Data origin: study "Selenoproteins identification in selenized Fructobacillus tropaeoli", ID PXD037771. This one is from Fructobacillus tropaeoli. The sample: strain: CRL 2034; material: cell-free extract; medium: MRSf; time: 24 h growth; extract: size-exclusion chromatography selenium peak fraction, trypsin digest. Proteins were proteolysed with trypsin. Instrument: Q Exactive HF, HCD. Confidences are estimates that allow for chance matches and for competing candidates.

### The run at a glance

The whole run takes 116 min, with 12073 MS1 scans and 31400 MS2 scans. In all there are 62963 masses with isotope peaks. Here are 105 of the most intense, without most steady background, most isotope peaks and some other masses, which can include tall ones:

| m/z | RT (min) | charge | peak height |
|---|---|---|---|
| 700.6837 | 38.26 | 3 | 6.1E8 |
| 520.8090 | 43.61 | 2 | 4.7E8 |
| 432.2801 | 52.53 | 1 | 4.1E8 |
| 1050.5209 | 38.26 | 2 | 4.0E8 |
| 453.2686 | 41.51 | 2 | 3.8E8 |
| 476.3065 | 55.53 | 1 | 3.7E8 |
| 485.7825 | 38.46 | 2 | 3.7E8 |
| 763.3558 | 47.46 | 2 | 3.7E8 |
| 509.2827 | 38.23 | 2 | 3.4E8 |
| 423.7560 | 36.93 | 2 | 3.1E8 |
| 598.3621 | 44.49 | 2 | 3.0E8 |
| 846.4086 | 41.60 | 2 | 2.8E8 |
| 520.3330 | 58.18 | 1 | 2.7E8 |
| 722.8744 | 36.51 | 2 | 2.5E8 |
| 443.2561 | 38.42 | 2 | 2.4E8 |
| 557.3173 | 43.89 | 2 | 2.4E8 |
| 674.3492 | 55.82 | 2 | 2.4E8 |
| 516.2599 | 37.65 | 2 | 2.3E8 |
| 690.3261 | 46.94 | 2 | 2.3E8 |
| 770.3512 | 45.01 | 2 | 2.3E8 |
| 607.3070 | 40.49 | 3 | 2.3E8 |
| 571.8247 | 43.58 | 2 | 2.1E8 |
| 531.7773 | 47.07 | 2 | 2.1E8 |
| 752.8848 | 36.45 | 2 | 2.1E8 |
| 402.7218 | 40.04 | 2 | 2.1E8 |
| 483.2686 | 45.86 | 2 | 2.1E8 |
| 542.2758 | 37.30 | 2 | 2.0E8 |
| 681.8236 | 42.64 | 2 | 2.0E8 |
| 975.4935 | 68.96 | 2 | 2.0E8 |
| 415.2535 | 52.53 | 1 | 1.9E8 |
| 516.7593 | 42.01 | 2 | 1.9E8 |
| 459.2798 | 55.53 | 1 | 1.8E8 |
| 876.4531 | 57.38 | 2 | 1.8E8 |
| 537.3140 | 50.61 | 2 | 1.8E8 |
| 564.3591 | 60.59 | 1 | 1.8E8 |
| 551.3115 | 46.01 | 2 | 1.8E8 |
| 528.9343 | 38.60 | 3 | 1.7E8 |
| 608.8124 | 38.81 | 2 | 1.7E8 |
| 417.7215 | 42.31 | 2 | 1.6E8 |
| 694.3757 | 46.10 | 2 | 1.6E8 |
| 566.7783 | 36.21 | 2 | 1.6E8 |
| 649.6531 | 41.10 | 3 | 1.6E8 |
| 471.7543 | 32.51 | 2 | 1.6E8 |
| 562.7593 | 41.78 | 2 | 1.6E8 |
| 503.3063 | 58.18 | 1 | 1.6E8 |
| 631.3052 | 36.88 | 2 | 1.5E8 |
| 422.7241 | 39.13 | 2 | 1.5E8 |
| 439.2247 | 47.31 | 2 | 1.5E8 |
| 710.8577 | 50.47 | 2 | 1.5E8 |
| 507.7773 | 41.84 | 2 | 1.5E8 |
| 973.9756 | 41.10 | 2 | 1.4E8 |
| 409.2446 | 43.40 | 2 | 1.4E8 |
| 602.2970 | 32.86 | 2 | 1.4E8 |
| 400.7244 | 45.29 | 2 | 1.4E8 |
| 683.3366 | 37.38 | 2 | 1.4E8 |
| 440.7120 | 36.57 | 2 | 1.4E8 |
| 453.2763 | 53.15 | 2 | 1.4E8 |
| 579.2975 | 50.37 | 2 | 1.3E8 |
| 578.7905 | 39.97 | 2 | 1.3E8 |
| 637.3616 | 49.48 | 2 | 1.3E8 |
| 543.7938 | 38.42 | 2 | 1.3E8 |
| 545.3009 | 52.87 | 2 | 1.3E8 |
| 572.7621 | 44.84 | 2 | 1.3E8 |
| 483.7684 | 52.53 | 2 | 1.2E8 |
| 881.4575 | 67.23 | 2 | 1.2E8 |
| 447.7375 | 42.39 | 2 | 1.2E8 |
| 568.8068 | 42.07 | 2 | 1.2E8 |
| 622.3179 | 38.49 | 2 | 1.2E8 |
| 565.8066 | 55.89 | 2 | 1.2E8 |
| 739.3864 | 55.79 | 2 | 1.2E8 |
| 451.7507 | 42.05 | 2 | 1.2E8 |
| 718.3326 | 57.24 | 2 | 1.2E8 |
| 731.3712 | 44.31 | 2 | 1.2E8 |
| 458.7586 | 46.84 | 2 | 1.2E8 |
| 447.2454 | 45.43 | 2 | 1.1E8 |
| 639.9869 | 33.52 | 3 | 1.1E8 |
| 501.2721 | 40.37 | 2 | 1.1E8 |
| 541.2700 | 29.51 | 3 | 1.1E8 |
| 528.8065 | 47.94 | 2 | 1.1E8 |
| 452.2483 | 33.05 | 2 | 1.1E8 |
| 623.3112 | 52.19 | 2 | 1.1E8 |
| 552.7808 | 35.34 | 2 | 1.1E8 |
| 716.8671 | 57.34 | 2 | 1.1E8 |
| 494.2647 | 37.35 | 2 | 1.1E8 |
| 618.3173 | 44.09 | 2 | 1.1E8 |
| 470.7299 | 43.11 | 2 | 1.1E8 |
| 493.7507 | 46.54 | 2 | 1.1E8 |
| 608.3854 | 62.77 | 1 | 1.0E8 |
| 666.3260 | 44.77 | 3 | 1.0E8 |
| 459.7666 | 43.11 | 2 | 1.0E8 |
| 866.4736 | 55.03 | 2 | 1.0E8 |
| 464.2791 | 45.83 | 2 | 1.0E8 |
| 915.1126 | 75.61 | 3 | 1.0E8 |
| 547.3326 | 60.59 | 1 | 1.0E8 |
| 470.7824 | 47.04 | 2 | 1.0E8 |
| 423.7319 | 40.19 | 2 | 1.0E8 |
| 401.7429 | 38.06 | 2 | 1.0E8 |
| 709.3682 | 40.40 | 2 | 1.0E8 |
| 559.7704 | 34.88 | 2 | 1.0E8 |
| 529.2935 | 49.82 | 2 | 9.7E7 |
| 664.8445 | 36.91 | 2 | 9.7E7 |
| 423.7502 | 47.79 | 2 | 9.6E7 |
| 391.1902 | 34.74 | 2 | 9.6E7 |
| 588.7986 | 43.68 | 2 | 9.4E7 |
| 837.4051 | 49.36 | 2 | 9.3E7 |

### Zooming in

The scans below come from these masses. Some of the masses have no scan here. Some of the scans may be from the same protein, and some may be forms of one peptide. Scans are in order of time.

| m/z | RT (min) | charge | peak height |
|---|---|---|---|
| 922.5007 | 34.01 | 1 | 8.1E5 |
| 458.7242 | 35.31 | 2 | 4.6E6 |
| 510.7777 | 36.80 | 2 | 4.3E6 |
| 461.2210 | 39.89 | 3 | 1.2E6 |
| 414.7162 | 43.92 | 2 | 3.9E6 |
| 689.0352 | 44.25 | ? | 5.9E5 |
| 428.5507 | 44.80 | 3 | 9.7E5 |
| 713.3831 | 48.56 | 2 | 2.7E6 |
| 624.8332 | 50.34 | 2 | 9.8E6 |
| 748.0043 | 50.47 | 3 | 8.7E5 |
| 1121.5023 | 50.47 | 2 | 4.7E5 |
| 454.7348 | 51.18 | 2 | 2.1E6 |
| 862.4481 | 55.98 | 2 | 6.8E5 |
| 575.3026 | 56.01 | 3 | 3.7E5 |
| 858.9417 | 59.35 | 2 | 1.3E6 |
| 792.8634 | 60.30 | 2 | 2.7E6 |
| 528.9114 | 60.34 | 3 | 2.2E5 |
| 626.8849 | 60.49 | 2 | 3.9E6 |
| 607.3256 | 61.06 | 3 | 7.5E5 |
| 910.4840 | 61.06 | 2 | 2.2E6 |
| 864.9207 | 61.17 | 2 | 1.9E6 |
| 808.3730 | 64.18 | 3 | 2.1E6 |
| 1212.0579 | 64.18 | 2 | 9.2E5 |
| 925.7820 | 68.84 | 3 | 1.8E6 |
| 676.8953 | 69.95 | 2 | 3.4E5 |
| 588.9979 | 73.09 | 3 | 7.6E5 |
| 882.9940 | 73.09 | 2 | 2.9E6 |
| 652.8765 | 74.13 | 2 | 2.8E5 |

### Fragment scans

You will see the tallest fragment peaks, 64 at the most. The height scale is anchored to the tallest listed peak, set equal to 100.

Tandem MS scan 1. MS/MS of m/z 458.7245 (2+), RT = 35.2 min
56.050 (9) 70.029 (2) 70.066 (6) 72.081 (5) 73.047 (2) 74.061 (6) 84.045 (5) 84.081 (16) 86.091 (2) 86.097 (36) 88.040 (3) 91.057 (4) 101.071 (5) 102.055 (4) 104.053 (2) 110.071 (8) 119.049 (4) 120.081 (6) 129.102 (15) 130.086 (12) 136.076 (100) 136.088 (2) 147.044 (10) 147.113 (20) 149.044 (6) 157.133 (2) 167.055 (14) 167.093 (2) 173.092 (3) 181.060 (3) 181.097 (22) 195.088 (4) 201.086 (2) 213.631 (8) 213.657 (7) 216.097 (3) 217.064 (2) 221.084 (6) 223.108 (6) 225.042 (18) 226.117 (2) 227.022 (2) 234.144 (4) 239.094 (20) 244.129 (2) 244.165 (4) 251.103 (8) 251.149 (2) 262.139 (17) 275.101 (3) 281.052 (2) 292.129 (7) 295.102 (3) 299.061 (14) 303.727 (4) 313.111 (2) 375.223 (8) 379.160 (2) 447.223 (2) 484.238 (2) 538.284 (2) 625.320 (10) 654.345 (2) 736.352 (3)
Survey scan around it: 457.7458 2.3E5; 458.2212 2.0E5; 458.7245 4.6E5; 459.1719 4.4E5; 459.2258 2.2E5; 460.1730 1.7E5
Interpreted peaks:
mz,ion
136.076,Y immonium
86.097,L/I immonium
147.113,y1
262.139,y2
84.081,K-NH3 immonium
129.102,y1-H2O
130.086,y1-NH3
625.320,y5
251.103,int SY
375.223,y3
292.129,b2
223.108,int SY-CO
101.071,Q immonium
84.045,Q-NH3 immonium
88.040,D immonium
736.352,y6-NH3
275.101,b2-NH3
216.097,int QS
379.160,b3
538.284,y4
244.129,y2-H2O
Best candidate: YQSYIDK
Estimated confidence: 99%
Could also be: n/a

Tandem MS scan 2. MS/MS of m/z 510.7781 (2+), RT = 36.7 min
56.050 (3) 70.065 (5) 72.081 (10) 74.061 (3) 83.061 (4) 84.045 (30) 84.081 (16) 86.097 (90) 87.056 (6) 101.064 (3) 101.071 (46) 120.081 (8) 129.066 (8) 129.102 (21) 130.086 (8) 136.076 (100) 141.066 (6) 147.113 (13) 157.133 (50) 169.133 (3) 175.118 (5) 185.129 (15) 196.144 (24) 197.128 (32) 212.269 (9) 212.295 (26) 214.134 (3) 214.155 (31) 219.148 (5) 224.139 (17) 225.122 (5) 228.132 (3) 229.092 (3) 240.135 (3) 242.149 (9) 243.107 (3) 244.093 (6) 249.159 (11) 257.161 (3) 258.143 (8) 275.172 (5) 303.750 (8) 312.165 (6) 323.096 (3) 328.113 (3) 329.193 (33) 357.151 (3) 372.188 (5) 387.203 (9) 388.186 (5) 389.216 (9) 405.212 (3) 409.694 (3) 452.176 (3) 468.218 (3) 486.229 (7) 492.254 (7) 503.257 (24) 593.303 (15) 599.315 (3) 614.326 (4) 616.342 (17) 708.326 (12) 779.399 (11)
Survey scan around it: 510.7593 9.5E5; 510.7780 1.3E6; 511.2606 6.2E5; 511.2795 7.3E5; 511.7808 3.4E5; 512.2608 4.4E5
Interpreted peaks:
mz,ion
136.076,Y immonium
86.097,L/I immonium
101.071,a1
214.155,a2
84.045,Q-NH3 immonium
503.257,y4
129.102,y1-H2O
616.342,y5
224.139,b2-H2O
84.081,K-NH3 immonium
147.113,y1
779.399,y6
389.216,y3
387.203,b3-H2O
242.149,b2
258.143,y2-NH3
130.086,y1-NH3
486.229,y4-NH3
87.056,N immonium
388.186,b3-NH3
275.172,y2
372.188,y3-NH3
225.122,b2-NH3
614.326,b5-H2O
257.161,y2-H2O
229.092,int NN
357.151,int NNQ
599.315,y5-NH3
243.107,int NQ
405.212,b3
Best candidate: QLYLNNQK
Estimated confidence: 99%
Could also be: n/a
Probable co-eluting peptide: ALQDTYPGR, charge 2, m/z 510.76; its peaks: y1 175.118, b2 185.129, y3 329.193, y4 492.254, y5 593.303, y6 708.326

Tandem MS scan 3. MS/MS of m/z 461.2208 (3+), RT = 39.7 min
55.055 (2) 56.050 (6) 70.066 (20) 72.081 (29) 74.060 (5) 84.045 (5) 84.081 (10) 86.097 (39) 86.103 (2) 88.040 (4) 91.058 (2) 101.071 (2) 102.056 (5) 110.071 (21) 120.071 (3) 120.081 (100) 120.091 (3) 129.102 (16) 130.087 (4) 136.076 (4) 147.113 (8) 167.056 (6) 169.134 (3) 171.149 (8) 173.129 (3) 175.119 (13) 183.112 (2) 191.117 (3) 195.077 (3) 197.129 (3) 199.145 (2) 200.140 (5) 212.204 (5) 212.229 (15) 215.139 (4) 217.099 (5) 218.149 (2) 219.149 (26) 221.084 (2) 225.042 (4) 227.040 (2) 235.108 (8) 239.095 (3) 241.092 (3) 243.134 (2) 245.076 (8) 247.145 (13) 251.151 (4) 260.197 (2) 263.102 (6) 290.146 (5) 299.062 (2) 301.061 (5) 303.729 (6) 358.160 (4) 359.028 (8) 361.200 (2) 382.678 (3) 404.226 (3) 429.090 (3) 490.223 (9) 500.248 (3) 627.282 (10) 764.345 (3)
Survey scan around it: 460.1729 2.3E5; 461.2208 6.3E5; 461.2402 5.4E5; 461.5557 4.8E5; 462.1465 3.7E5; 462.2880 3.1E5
Interpreted peaks:
mz,ion
120.081,F immonium
86.097,L/I immonium
110.071,H immonium
175.119,y1
627.282,y5
490.223,y4
245.076,int DE
235.108,a2
263.102,b2
84.045,E-H2O immonium
290.146,y2
102.056,E immonium
358.160,int DEI
251.151,int IH
215.139,int EI-CO
88.040,D immonium
764.345,y6
382.678,y6 2+
243.134,int EI
Best candidate: FDEIIHHAEDR
Estimated confidence: 99%
Could also be: n/a

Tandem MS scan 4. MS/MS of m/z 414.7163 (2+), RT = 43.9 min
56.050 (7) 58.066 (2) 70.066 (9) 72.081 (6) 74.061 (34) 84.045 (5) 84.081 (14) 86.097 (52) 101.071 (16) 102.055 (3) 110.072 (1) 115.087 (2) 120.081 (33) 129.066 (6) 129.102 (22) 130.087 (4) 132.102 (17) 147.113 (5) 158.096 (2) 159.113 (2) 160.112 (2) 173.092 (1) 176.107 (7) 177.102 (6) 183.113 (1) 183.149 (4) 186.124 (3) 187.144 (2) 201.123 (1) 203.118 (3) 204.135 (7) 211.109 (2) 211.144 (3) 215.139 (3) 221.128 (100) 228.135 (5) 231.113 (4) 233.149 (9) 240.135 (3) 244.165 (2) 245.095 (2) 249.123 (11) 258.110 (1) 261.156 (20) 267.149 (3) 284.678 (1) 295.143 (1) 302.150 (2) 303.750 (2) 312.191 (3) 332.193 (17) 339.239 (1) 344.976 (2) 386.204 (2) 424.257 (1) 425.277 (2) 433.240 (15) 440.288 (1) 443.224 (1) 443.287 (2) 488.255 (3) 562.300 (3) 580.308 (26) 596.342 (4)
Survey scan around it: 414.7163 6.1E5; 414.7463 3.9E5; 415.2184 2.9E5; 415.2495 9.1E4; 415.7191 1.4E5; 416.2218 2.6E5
Interpreted peaks:
mz,ion
221.128,a2
74.061,a1
120.081,F immonium
580.308,y6
129.102,y1-H2O
261.156,y3
332.193,y4
101.071,int AG-CO
433.240,y5
84.081,K-NH3 immonium
249.123,b2
204.135,y2
129.066,int AG
147.113,y1
231.113,b2-H2O
130.087,y1-NH3
267.149,int FF-CO
562.300,y6-H2O
186.124,y2-H2O
173.092,int TA
295.143,int FF
Best candidate: TFFTAGGK
Estimated confidence: 99%
Could also be: n/a

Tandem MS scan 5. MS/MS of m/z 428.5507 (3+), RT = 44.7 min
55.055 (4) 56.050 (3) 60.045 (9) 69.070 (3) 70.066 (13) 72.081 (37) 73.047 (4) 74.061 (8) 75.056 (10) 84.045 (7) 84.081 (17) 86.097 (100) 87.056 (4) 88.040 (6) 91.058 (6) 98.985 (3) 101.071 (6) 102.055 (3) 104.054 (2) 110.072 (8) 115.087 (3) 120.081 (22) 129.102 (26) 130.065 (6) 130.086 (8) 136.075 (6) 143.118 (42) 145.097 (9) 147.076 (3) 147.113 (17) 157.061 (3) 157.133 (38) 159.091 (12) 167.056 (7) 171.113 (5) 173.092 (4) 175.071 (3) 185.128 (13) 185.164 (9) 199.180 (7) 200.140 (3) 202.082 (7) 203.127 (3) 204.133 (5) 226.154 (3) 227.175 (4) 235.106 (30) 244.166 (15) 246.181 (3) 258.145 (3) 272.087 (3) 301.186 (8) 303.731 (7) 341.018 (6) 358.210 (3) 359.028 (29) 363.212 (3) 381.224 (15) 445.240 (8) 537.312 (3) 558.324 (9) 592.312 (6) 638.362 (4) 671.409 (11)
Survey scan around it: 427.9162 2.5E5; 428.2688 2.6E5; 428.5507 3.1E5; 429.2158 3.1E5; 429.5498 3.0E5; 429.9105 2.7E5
Interpreted peaks:
mz,ion
86.097,L/I immonium
143.118,a2
72.081,V immonium
129.102,y1-H2O
84.081,K-NH3 immonium
147.113,y1
381.224,y3
70.066,P immonium
159.091,W immonium
60.045,S immonium
130.086,y1-NH3
74.061,y1 2+
110.072,H immonium
88.040,D immonium
171.113,b2
638.362,y6
147.076,int SS-CO
537.312,y5
258.145,b3
363.212,y3-H2O
157.061,int SS-H2O
175.071,int SS
Best candidate: GISSDWTGVPHK
Estimated confidence: 95%
Could also be: n/a
Probable co-eluting peptide: AIILSGGPK, charge 2, m/z 428.27; its peaks: b2 185.128, y2 244.166, y3 301.186, y4 358.210, y5 445.240, y6 558.324, y7 671.409

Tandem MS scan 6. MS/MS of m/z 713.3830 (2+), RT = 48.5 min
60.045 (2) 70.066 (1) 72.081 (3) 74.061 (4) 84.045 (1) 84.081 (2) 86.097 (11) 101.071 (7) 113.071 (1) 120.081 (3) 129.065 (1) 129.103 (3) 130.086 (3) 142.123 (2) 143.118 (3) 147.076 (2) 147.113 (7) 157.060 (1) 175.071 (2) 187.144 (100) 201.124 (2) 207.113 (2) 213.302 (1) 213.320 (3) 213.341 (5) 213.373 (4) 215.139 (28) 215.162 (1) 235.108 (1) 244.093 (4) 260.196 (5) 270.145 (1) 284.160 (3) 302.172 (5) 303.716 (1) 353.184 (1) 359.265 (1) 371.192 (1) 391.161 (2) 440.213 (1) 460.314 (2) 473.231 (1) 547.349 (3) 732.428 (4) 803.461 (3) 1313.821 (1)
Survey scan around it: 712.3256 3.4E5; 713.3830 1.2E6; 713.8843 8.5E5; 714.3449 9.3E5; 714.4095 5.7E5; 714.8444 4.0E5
Interpreted peaks:
mz,ion
187.144,a2
215.139,b2
86.097,L/I immonium
101.071,Q immonium
147.113,y1
302.172,b3
260.196,y2
732.428,y7
74.061,a1
547.349,y5
129.103,y1-H2O
120.081,F immonium
72.081,V immonium
803.461,y8
284.160,b3-H2O
130.086,y1-NH3
207.113,int SF-CO
60.045,S immonium
175.071,int SS
84.081,K-NH3 immonium
460.314,y4
147.076,int SS-CO
201.124,int IS
84.045,Q-NH3 immonium
157.060,int SS-H2O
235.108,int SF
359.265,y3
371.192,b4-H2O
129.065,int AG
Best candidate: TISSSFAGQSTVIK
Estimated confidence: 99%
Could also be: n/a

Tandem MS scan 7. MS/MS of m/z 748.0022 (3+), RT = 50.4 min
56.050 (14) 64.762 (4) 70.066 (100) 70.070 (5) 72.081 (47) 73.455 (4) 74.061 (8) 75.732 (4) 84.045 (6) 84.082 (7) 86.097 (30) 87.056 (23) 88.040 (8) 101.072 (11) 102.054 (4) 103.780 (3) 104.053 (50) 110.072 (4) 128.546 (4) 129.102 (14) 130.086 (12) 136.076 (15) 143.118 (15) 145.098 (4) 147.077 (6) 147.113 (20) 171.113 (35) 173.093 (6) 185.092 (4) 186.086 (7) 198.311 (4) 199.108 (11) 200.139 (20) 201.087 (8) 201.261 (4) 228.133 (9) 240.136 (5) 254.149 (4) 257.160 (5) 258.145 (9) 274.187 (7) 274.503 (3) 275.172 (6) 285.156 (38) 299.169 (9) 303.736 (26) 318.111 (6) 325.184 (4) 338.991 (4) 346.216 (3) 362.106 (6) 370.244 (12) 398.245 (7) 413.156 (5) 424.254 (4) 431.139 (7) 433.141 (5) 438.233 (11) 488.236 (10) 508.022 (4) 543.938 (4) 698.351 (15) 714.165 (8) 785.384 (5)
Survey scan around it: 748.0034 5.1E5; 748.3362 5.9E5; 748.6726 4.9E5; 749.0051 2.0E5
Interpreted peaks:
mz,ion
70.066,P immonium
104.053,M immonium
72.081,V immonium
285.156,b3
171.113,b2
86.097,L/I immonium
87.056,N immonium
147.113,y1
200.139,int NI-CO
136.076,Y immonium
698.351,y5
143.118,a2
129.102,y1-H2O
370.244,a4
130.086,y1-NH3
101.072,Q immonium
199.108,int PT
438.233,y3
228.133,int NI
258.145,y2-NH3
299.169,int ANI
201.087,int AE
74.061,y1 2+
88.040,D immonium
186.086,int AN
84.082,K-NH3 immonium
431.139,int AEDD
398.245,b4
84.045,E-H2O immonium
173.093,int AE-CO
318.111,int DMA
275.172,y2
257.160,a3
433.141,int DDMA
785.384,y6
185.092,int SP
102.054,E immonium
Best candidate: VANIAEDDMADPTNSPYYQK
Estimated confidence: 90%
Could also be: n/a

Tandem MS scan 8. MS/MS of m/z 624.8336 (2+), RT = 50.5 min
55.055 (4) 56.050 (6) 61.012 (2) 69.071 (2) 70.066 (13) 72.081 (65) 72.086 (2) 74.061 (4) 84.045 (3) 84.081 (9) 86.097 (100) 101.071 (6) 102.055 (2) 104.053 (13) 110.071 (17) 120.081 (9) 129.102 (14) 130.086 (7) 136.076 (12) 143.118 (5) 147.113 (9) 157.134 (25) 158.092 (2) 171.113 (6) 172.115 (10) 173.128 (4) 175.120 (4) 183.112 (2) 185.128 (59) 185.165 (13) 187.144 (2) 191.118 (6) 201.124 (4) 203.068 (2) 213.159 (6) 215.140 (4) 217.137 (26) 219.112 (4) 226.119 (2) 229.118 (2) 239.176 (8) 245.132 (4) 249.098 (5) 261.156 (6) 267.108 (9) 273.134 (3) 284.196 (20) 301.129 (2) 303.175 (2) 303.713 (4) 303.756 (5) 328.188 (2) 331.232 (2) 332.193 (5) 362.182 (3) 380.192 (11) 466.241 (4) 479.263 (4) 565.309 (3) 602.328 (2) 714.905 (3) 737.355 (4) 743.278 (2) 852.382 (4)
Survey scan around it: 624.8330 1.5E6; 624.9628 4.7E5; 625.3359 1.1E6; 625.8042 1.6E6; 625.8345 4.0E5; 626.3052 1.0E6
Interpreted peaks:
mz,ion
86.097,L/I immonium
72.081,V immonium
185.128,b2
157.134,a2
284.196,b3
129.102,y1-H2O
185.165,int VL-CO
147.113,y1
120.081,F immonium
84.081,K-NH3 immonium
130.086,y1-NH3
261.156,y2
213.159,int VL
191.118,int FA-CO
171.113,int AV
143.118,int AV-CO
332.193,y3
201.124,int LD-CO
479.263,y4
737.355,y7
219.112,int FA
852.382,y8
203.068,int DS
328.188,int VLD
229.118,int LD
Best candidate: IAVLDSGNFANK
Estimated confidence: 99%
Could also be: n/a

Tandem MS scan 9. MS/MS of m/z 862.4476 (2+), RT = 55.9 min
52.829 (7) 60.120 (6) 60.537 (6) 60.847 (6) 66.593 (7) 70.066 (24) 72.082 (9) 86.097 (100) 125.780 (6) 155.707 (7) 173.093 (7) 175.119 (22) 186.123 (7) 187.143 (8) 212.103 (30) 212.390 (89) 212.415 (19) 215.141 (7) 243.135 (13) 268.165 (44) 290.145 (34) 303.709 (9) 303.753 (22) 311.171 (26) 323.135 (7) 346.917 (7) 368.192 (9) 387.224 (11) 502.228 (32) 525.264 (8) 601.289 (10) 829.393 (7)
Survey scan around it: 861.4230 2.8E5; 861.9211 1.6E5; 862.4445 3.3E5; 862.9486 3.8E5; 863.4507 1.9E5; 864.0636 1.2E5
Interpreted peaks:
mz,ion
86.097,L/I immonium
268.165,b3-H2O
290.145,y2
502.228,y4
212.103,int PN
311.171,int PNV
70.066,P immonium
175.119,y1
243.135,int IE
601.289,y5
368.192,int PNVG
72.082,V immonium
187.143,int TI-CO
173.093,b2
829.393,y7
215.141,int TI
Best candidate: ATIEPNVGIVEVPDDR
Estimated confidence: 85%
Could also be: something unlisted [15%]

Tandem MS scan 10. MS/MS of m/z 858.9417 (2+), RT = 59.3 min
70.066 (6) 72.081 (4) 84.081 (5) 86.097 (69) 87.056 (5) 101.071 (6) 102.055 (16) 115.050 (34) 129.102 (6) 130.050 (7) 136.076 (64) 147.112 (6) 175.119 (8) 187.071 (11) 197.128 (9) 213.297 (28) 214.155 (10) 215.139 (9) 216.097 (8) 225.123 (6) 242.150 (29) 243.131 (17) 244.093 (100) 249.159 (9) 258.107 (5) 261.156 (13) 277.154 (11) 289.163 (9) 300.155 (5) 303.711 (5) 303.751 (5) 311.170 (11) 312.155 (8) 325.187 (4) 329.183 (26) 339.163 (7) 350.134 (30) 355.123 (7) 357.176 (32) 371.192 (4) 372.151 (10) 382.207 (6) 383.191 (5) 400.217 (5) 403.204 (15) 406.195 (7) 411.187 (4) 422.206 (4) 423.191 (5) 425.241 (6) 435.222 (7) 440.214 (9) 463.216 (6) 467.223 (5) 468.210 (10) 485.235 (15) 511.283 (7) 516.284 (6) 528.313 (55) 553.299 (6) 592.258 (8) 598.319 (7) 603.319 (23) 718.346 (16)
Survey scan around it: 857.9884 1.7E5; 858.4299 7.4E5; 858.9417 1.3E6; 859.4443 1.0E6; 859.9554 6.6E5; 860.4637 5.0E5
Interpreted peaks:
mz,ion
244.093,b3
86.097,L/I immonium
115.050,b2
357.176,b4
242.150,int IQ
329.183,a4
603.319,y5
243.131,int EI
102.055,E immonium
718.346,y6
403.204,y3
485.235,b5
187.071,int GE
468.210,b5-NH3
214.155,int IQ-CO
289.163,y2
197.128,int LT-H2O
215.139,int LT
175.119,y1
216.097,a3
598.319,b6
339.163,b4-H2O
101.071,Q immonium
225.123,int EI-H2O
516.284,y4
300.155,int GEI
87.056,a2
467.223,b5-H2O
371.192,int EIQ
Best candidate: GGEIQLTDAIDSLNNR selected as M+1
Estimated confidence: 90%
Could also be: n/a

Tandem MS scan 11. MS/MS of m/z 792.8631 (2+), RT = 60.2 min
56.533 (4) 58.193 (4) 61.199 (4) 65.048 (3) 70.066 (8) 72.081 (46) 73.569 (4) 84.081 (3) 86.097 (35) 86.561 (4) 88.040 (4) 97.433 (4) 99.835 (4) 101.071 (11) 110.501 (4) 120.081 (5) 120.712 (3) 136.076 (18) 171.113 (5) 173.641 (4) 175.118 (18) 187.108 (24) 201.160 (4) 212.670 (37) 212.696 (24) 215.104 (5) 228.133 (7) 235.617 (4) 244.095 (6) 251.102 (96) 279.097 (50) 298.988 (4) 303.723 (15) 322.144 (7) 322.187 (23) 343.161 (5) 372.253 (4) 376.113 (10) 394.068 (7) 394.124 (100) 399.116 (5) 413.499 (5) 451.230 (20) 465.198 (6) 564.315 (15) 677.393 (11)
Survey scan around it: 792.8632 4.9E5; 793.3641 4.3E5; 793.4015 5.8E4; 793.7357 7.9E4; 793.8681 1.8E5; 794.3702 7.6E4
Interpreted peaks:
mz,ion
394.124,b3
251.102,a2
279.097,b2
72.081,V immonium
86.097,L/I immonium
187.108,int DV-CO
322.187,y2
451.230,y3
136.076,Y immonium
175.118,y1
564.315,y4
677.393,y5
101.071,Q immonium
376.113,b3-H2O
228.133,int VQ
244.095,int QD
215.104,int DV
343.161,int DVQ
120.081,F immonium
88.040,a1
Best candidate: DYDVQDGDIIEFR
Estimated confidence: 99%
Could also be: n/a

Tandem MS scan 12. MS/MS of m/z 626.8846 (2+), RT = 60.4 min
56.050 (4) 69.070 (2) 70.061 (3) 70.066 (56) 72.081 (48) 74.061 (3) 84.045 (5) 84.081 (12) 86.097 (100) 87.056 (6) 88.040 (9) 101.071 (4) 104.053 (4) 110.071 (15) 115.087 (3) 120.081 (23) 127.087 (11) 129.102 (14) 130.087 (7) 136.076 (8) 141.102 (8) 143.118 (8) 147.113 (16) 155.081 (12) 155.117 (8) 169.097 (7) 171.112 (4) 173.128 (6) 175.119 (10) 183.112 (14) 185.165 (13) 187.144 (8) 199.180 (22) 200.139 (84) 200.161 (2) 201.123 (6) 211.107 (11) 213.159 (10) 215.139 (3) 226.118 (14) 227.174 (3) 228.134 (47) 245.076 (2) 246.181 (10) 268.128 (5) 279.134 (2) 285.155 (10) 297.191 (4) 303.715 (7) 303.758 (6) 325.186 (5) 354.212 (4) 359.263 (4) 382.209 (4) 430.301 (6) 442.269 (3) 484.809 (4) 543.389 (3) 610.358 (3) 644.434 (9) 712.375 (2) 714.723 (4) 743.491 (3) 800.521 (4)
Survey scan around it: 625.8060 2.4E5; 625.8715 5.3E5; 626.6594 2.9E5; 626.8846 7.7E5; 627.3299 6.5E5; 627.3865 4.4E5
Interpreted peaks:
mz,ion
86.097,L/I immonium
200.139,a2
70.066,P immonium
72.081,V immonium
228.134,b2
147.113,y1
183.112,int VT-H2O
129.102,y1-H2O
226.118,int GPA
185.165,int IV-CO
84.081,K-NH3 immonium
155.081,int GP
211.107,b2-NH3
127.087,int GP-CO
285.155,b3
213.159,int IV
246.181,y2
644.434,y6
143.118,int LG-CO
187.144,int TL-CO
141.102,int PA-CO
130.087,y1-NH3
169.097,int PA
87.056,a1
173.128,int VT-CO
201.123,int VT
430.301,y4
268.128,b3-NH3
325.186,int PAGV
354.212,a4
382.209,b4
171.112,int LG
484.809,y10 2+
359.263,y3
800.521,y8
543.389,y5
74.061,T immonium
743.491,y7
215.139,int TL
Best candidate: NLGPAGVTLAIVK
Estimated confidence: 99%
Could also be: n/a

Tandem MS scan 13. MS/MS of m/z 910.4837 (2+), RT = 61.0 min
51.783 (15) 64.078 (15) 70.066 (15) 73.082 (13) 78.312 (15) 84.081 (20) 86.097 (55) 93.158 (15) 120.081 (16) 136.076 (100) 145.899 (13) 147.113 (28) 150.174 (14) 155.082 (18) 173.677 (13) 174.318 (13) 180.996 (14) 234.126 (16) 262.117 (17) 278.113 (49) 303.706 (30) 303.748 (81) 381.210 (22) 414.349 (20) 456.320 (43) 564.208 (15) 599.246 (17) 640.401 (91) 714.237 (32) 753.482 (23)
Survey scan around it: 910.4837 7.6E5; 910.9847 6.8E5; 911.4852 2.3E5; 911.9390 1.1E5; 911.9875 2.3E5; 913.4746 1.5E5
Interpreted peaks:
mz,ion
136.076,Y immonium
640.401,y6
86.097,L/I immonium
278.113,int YN
456.320,y4
147.113,y1
753.482,y7
381.210,int PSPV
84.081,K-NH3 immonium
155.082,int GP
599.246,b5
262.117,int NF
120.081,F immonium
70.066,P immonium
Best candidate: SSYNFSAGPGVLPSPVIK
Estimated confidence: 90%
Could also be: n/a

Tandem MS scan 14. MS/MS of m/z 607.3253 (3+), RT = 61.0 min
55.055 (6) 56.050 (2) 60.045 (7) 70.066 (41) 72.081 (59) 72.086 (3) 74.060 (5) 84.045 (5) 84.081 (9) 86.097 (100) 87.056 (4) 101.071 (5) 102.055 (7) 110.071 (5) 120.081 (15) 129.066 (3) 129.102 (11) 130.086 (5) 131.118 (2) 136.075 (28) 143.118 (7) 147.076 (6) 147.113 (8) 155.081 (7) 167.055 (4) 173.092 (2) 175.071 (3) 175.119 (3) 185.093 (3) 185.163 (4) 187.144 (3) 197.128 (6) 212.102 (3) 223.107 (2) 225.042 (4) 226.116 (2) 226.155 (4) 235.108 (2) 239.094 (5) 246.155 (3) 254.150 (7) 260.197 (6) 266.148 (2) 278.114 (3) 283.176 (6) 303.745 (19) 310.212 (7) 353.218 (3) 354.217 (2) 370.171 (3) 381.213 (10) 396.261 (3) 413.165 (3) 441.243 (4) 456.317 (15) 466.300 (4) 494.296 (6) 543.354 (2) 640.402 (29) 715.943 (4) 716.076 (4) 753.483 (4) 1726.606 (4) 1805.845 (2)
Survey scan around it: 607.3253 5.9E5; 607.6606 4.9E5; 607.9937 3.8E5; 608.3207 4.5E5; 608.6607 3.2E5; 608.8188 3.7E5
Same neutral mass as scan 13, at another charge and at about the same time. Shared peaks include scan 13's y1, y4, y6 and y7.
Interpreted peaks:
mz,ion
86.097,L/I immonium
72.081,V immonium
70.066,P immonium
640.402,y6
136.075,Y immonium
456.317,y4
120.081,F immonium
129.102,y1-H2O
381.213,int PSPV
84.081,K-NH3 immonium
147.113,y1
60.045,a1
155.081,int GP
310.212,int VLP
254.150,int PGV
197.128,int PV
260.197,y2
494.296,int PSPVI
147.076,a2
101.071,int AG-CO
130.086,y1-NH3
74.060,y1 2+
753.483,y7
87.056,N immonium
212.102,int GPG
129.066,int AG
278.114,int YN
175.071,b2
185.093,int PS
543.354,y5
226.116,int AGP
235.108,int FS
Best candidate: SSYNFSAGPGVLPSPVIK
Estimated confidence: 90%
Could also be: n/a

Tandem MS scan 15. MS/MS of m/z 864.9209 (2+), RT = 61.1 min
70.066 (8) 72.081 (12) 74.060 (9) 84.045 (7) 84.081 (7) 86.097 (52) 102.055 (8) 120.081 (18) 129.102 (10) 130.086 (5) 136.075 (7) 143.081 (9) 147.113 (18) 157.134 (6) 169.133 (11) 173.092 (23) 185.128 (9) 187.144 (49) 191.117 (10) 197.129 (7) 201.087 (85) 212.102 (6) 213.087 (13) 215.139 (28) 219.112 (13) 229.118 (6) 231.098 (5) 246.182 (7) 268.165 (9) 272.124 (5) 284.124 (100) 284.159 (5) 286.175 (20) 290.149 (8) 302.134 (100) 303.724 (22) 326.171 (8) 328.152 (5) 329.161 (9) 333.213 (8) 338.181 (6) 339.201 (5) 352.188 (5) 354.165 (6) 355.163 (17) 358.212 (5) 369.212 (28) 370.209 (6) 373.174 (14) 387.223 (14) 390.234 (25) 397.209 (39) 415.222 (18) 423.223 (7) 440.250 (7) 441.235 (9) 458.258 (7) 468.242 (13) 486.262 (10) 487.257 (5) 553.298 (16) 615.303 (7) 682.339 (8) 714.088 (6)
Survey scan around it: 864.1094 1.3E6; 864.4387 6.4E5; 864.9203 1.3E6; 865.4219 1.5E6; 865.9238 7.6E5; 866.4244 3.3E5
Interpreted peaks:
mz,ion
284.124,b3-H2O
302.134,b3
201.087,b2
86.097,L/I immonium
187.144,int TI-CO
397.209,b4-H2O
215.139,int TI
390.234,y4
173.092,a2
286.175,int TIA
415.222,b4
147.113,y1
120.081,F immonium
553.298,y5
387.223,a4
219.112,int AF
213.087,int ET-H2O
468.242,b5-H2O
72.081,V immonium
129.102,y1-H2O
191.117,int AF-CO
185.128,int IA
74.060,T immonium
268.165,int TIA-H2O
333.213,y3
290.149,int AFA
102.055,E immonium
682.339,y6
246.182,y2
136.075,Y immonium
84.045,E-H2O immonium
84.081,K-NH3 immonium
197.129,int TI-H2O
229.118,int DL
157.134,int IA-CO
130.086,y1-NH3
231.098,int ET
Best candidate: AETIAFADLDEYGSVK
Estimated confidence: 99%
Could also be: n/a

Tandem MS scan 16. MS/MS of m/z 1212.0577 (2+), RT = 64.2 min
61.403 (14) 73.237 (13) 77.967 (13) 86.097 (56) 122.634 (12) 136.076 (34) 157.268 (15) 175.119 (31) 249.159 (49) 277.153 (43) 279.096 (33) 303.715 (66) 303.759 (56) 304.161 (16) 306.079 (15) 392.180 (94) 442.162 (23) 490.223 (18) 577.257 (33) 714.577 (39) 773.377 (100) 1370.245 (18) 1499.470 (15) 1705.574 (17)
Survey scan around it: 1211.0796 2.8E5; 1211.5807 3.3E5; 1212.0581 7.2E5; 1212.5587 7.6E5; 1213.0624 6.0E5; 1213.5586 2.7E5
Interpreted peaks:
mz,ion
773.377,y7
392.180,b3
86.097,L/I immonium
249.159,a2
277.153,b2
136.076,Y immonium
577.257,y5
279.096,int YD
175.119,y1
442.162,int YDY
490.223,y4
304.161,y2
Best candidate: LYDYLDQSDFYQVPVSGEER
Estimated confidence: 90%
Could also be: n/a

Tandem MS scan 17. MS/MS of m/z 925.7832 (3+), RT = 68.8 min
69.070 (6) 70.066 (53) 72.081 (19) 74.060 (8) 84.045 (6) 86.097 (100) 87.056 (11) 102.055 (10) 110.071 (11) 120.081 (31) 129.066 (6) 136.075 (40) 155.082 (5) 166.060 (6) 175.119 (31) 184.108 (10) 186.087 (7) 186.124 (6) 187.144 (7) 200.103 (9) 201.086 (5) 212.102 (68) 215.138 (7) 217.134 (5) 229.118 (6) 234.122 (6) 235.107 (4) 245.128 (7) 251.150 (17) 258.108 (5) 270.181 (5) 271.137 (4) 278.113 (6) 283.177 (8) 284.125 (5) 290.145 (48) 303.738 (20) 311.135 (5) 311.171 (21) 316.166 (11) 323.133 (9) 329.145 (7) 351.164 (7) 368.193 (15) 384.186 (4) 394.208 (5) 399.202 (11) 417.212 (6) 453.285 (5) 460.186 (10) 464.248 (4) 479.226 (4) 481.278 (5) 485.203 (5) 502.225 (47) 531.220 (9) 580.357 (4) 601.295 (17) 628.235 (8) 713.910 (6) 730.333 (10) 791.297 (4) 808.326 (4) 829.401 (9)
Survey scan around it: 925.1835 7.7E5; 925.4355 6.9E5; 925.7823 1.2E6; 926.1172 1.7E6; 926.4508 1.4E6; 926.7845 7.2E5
Against scan 9, the neutral mass is about 1051.45 Da heavier. The peaks in common include scan 9's y1, y2, y4, y5 and y7.
Interpreted peaks:
mz,ion
86.097,L/I immonium
212.102,int PN
70.066,P immonium
290.145,y2
502.225,y4
136.075,Y immonium
175.119,y1
120.081,F immonium
311.171,int PNV
72.081,V immonium
601.295,y5
368.193,int PNVG
316.166,int PFA
87.056,N immonium
184.108,int PN-CO
460.186,b5
730.333,y6
102.055,E immonium
829.401,y7
200.103,b3
531.220,b6
74.060,T immonium
628.235,b7-NH3
186.087,int AN
329.145,b4
245.128,int PF
215.138,int TI
187.144,int TI-CO
129.066,b2
278.113,int NY
417.212,int PFAT
229.118,int VE
84.045,E-H2O immonium
270.181,int VGI
201.086,int AE
485.203,y4-NH3
217.134,int PF-CO
311.135,b4-H2O
258.108,int GAE
481.278,int PNVGI
791.297,b8-NH3
808.326,b8
479.226,int YPFA
Best candidate: AGAEMANYPFATIEPNVGIVEVPDDR
Estimated confidence: 90%
Could also be: n/a

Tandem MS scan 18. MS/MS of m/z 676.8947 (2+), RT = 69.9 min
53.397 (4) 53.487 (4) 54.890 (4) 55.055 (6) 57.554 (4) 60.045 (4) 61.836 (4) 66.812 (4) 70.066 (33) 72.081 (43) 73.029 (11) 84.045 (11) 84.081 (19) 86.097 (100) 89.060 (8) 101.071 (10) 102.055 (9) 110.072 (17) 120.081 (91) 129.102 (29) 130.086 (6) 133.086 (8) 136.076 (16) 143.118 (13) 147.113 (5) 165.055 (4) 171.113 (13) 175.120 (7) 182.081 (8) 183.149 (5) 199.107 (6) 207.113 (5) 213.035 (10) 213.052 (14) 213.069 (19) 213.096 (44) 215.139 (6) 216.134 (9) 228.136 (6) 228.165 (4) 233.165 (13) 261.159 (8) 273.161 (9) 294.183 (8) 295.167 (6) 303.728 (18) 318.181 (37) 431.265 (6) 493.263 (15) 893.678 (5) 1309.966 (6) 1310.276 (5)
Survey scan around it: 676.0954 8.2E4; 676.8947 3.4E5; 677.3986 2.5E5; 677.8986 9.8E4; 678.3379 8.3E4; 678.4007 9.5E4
Interpreted peaks:
mz,ion
86.097,L/I immonium
120.081,F immonium
318.181,b3
70.066,P immonium
84.081,K-NH3 immonium
136.076,Y immonium
493.263,y4
143.118,a2
171.113,b2
233.165,int LF-CO
216.134,int SK
261.159,int LF
182.081,y1
431.265,b4
215.139,int LT
199.107,int PT
295.167,y2
60.045,S immonium
Best candidate: GLFLLTSKPTLY
Estimated confidence: 70%
Could also be: something unlisted [30%]

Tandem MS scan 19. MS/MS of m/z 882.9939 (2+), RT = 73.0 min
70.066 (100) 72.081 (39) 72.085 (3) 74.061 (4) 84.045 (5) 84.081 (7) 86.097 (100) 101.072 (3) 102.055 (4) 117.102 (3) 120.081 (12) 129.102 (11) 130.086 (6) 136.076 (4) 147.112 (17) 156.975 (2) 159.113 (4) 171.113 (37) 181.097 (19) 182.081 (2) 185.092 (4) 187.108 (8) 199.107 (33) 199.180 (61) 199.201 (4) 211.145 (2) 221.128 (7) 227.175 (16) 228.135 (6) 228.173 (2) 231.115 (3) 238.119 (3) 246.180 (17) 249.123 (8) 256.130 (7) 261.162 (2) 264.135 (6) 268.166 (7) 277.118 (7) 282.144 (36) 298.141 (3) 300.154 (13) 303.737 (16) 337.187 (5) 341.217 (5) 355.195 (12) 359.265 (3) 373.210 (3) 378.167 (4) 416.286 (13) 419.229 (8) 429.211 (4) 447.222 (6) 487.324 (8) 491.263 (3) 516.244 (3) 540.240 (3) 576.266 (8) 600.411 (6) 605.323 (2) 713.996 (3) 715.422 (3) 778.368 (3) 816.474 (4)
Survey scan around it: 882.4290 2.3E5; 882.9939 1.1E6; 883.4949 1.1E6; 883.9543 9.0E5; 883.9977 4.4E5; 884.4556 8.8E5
Interpreted peaks:
mz,ion
70.066,P immonium
86.097,L/I immonium
199.180,a2
72.081,V immonium
171.113,int GI
282.144,int PTT-H2O
199.107,int PT
181.097,int PT-H2O
147.112,y1
246.180,y2
227.175,b2
416.286,y4
300.154,int PTT
120.081,F immonium
129.102,y1-H2O
576.266,int PTTFE
249.123,int TF
487.324,y5
84.081,K-NH3 immonium
221.128,int TF-CO
277.118,int FE
447.222,int PTTF
600.411,y6
130.086,y1-NH3
84.045,E-H2O immonium
341.217,int AGIV
102.055,E immonium
74.061,T immonium
378.167,int TFE
816.474,y8
359.265,y3
211.145,int IP
Best candidate: IIPTTFEFTDIAGIVK
Estimated confidence: 99%
Could also be: n/a

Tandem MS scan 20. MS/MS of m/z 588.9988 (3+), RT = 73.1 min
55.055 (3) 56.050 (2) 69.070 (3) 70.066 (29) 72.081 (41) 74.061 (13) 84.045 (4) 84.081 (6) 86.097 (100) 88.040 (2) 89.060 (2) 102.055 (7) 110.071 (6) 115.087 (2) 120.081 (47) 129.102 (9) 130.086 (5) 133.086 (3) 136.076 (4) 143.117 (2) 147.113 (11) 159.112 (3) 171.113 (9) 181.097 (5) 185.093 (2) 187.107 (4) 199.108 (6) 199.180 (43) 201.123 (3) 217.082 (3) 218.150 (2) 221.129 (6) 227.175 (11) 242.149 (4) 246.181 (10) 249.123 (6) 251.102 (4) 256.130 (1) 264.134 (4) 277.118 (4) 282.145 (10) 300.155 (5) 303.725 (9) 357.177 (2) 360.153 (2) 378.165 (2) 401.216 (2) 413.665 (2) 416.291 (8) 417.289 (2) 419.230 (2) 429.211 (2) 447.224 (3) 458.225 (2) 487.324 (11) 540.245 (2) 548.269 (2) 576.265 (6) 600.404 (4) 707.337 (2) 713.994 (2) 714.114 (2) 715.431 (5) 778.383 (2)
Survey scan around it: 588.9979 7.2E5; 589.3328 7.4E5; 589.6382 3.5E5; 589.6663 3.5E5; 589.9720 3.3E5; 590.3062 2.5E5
Same neutral mass as scan 19, at another charge and at about the same time. The peaks in common include scan 19's b2, y1, y2, y4, y5 and y6.
Interpreted peaks:
mz,ion
86.097,L/I immonium
120.081,F immonium
199.180,a2
72.081,V immonium
70.066,P immonium
74.061,y1 2+
147.113,y1
227.175,b2
487.324,y5
246.181,y2
282.145,int PTT-H2O
171.113,int GI
129.102,y1-H2O
416.291,y4
102.055,E immonium
576.265,int PTTFE
84.081,K-NH3 immonium
221.129,int TF-CO
249.123,int TF
199.108,int PT
181.097,int PT-H2O
130.086,y1-NH3
300.155,int PTT
715.431,y7
600.404,y6
84.045,E-H2O immonium
277.118,int FE
242.149,int IAG
447.224,int PTTF
217.082,int TD
357.177,int DIAG
143.117,int GI-CO
378.165,int TFE
360.153,int TFE-H2O
88.040,D immonium
Best candidate: IIPTTFEFTDIAGIVK
Estimated confidence: 90%
Could also be: n/a

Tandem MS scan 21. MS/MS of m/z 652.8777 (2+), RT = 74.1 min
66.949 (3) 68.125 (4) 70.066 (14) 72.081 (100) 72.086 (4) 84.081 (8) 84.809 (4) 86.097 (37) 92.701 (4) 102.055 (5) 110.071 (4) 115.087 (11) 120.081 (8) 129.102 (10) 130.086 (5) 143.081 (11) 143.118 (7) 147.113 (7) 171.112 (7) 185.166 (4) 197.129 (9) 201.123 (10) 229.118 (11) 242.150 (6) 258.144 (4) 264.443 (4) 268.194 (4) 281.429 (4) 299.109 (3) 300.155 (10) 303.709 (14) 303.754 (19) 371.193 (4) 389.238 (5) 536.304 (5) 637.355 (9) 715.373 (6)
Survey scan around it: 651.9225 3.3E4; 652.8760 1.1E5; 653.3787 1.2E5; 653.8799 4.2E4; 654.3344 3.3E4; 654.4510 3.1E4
Interpreted peaks:
mz,ion
72.081,V immonium
86.097,L/I immonium
115.087,a2
143.081,b2
229.118,int VE
129.102,y1-H2O
201.123,int VE-CO
300.155,int AVE
637.355,y5
84.081,K-NH3 immonium
120.081,F immonium
171.112,int AV
143.118,int AV-CO
147.113,y1
242.150,b3
389.238,y3
536.304,y4
102.055,E immonium
130.086,y1-NH3
258.144,y2-H2O
371.193,b4
Best candidate: AAVEALITFLEK
Estimated confidence: 99%
Could also be: n/a

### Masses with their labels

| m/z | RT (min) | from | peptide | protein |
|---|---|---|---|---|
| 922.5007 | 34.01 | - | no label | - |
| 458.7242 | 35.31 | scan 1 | YQSYIDK | serC |
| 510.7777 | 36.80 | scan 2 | QLYLNNQK | serC |
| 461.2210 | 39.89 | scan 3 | FDEIIHHAEDR | serC |
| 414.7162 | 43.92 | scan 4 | TFFTAGGK | ychF |
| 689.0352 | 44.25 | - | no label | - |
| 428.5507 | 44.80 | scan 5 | GISSDWTGVPHK | Permease component (YadH) (A0ABN9YVI7) |
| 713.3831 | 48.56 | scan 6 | TISSSFAGQSTVIK | Permease component (YadH) (A0ABN9YVI7) |
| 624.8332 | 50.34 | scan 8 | IAVLDSGNFANK | serC |
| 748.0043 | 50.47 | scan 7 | VANIAEDDMADPTNSPYYQK | ychF |
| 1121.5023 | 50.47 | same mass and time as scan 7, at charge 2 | VANIAEDDMADPTNSPYYQK | ychF |
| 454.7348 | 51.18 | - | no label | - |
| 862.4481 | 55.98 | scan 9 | ATIEPNVGIVEVPDDR | ychF |
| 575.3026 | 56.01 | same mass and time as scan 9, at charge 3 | ATIEPNVGIVEVPDDR | ychF |
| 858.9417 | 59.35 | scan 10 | GGEIQLTDAIDSLNNR selected as M+1 | galU |
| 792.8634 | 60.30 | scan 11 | DYDVQDGDIIEFR | ychF |
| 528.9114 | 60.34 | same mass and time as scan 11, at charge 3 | DYDVQDGDIIEFR | ychF |
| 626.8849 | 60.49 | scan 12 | NLGPAGVTLAIVK | serC |
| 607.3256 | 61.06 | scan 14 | SSYNFSAGPGVLPSPVIK | serC |
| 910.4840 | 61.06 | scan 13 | SSYNFSAGPGVLPSPVIK | serC |
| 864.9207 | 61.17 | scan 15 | AETIAFADLDEYGSVK | ychF |
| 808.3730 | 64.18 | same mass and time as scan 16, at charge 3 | LYDYLDQSDFYQVPVSGEER | serC |
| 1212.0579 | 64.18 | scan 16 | LYDYLDQSDFYQVPVSGEER | serC |
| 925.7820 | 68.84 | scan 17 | AGAEMANYPFATIEPNVGIVEVPDDR | ychF |
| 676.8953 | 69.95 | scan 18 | GLFLLTSKPTLY (uncertain) | ychF, if the peptide is right |
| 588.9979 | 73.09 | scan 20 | IIPTTFEFTDIAGIVK | ychF |
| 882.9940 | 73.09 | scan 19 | IIPTTFEFTDIAGIVK | ychF |
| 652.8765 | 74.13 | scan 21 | AAVEALITFLEK | serC |

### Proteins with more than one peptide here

- Scans 1, 2, 3, 8, 12, 13, 14, 16 and 21: 8 peptides of Phosphoserine aminotransferase (serC, A0ABM9MP17). These scans cover residues 14-31, 57-67, 105-116, 210-222, 240-246, 276-283, 288-307 and 357-368 of its 375 residues.
- Scans 4, 7, 9, 11, 15, 17, 19 and 20: 7 peptides of Ribosome-binding ATPase YchF (ychF, A0A3F3H1Q0). These scans cover residues 25-50, 63-78, 205-224, 284-291, 322-337 and 351-363 of its 366 residues. Scan 18 may belong here too.
- Scans 5 and 6: 2 peptides of Permease component (YadH) (R53137_KAKDMLNK_01184, A0ABN9YVI7). These scans cover residues 40-51 and 224-237 of its 288 residues.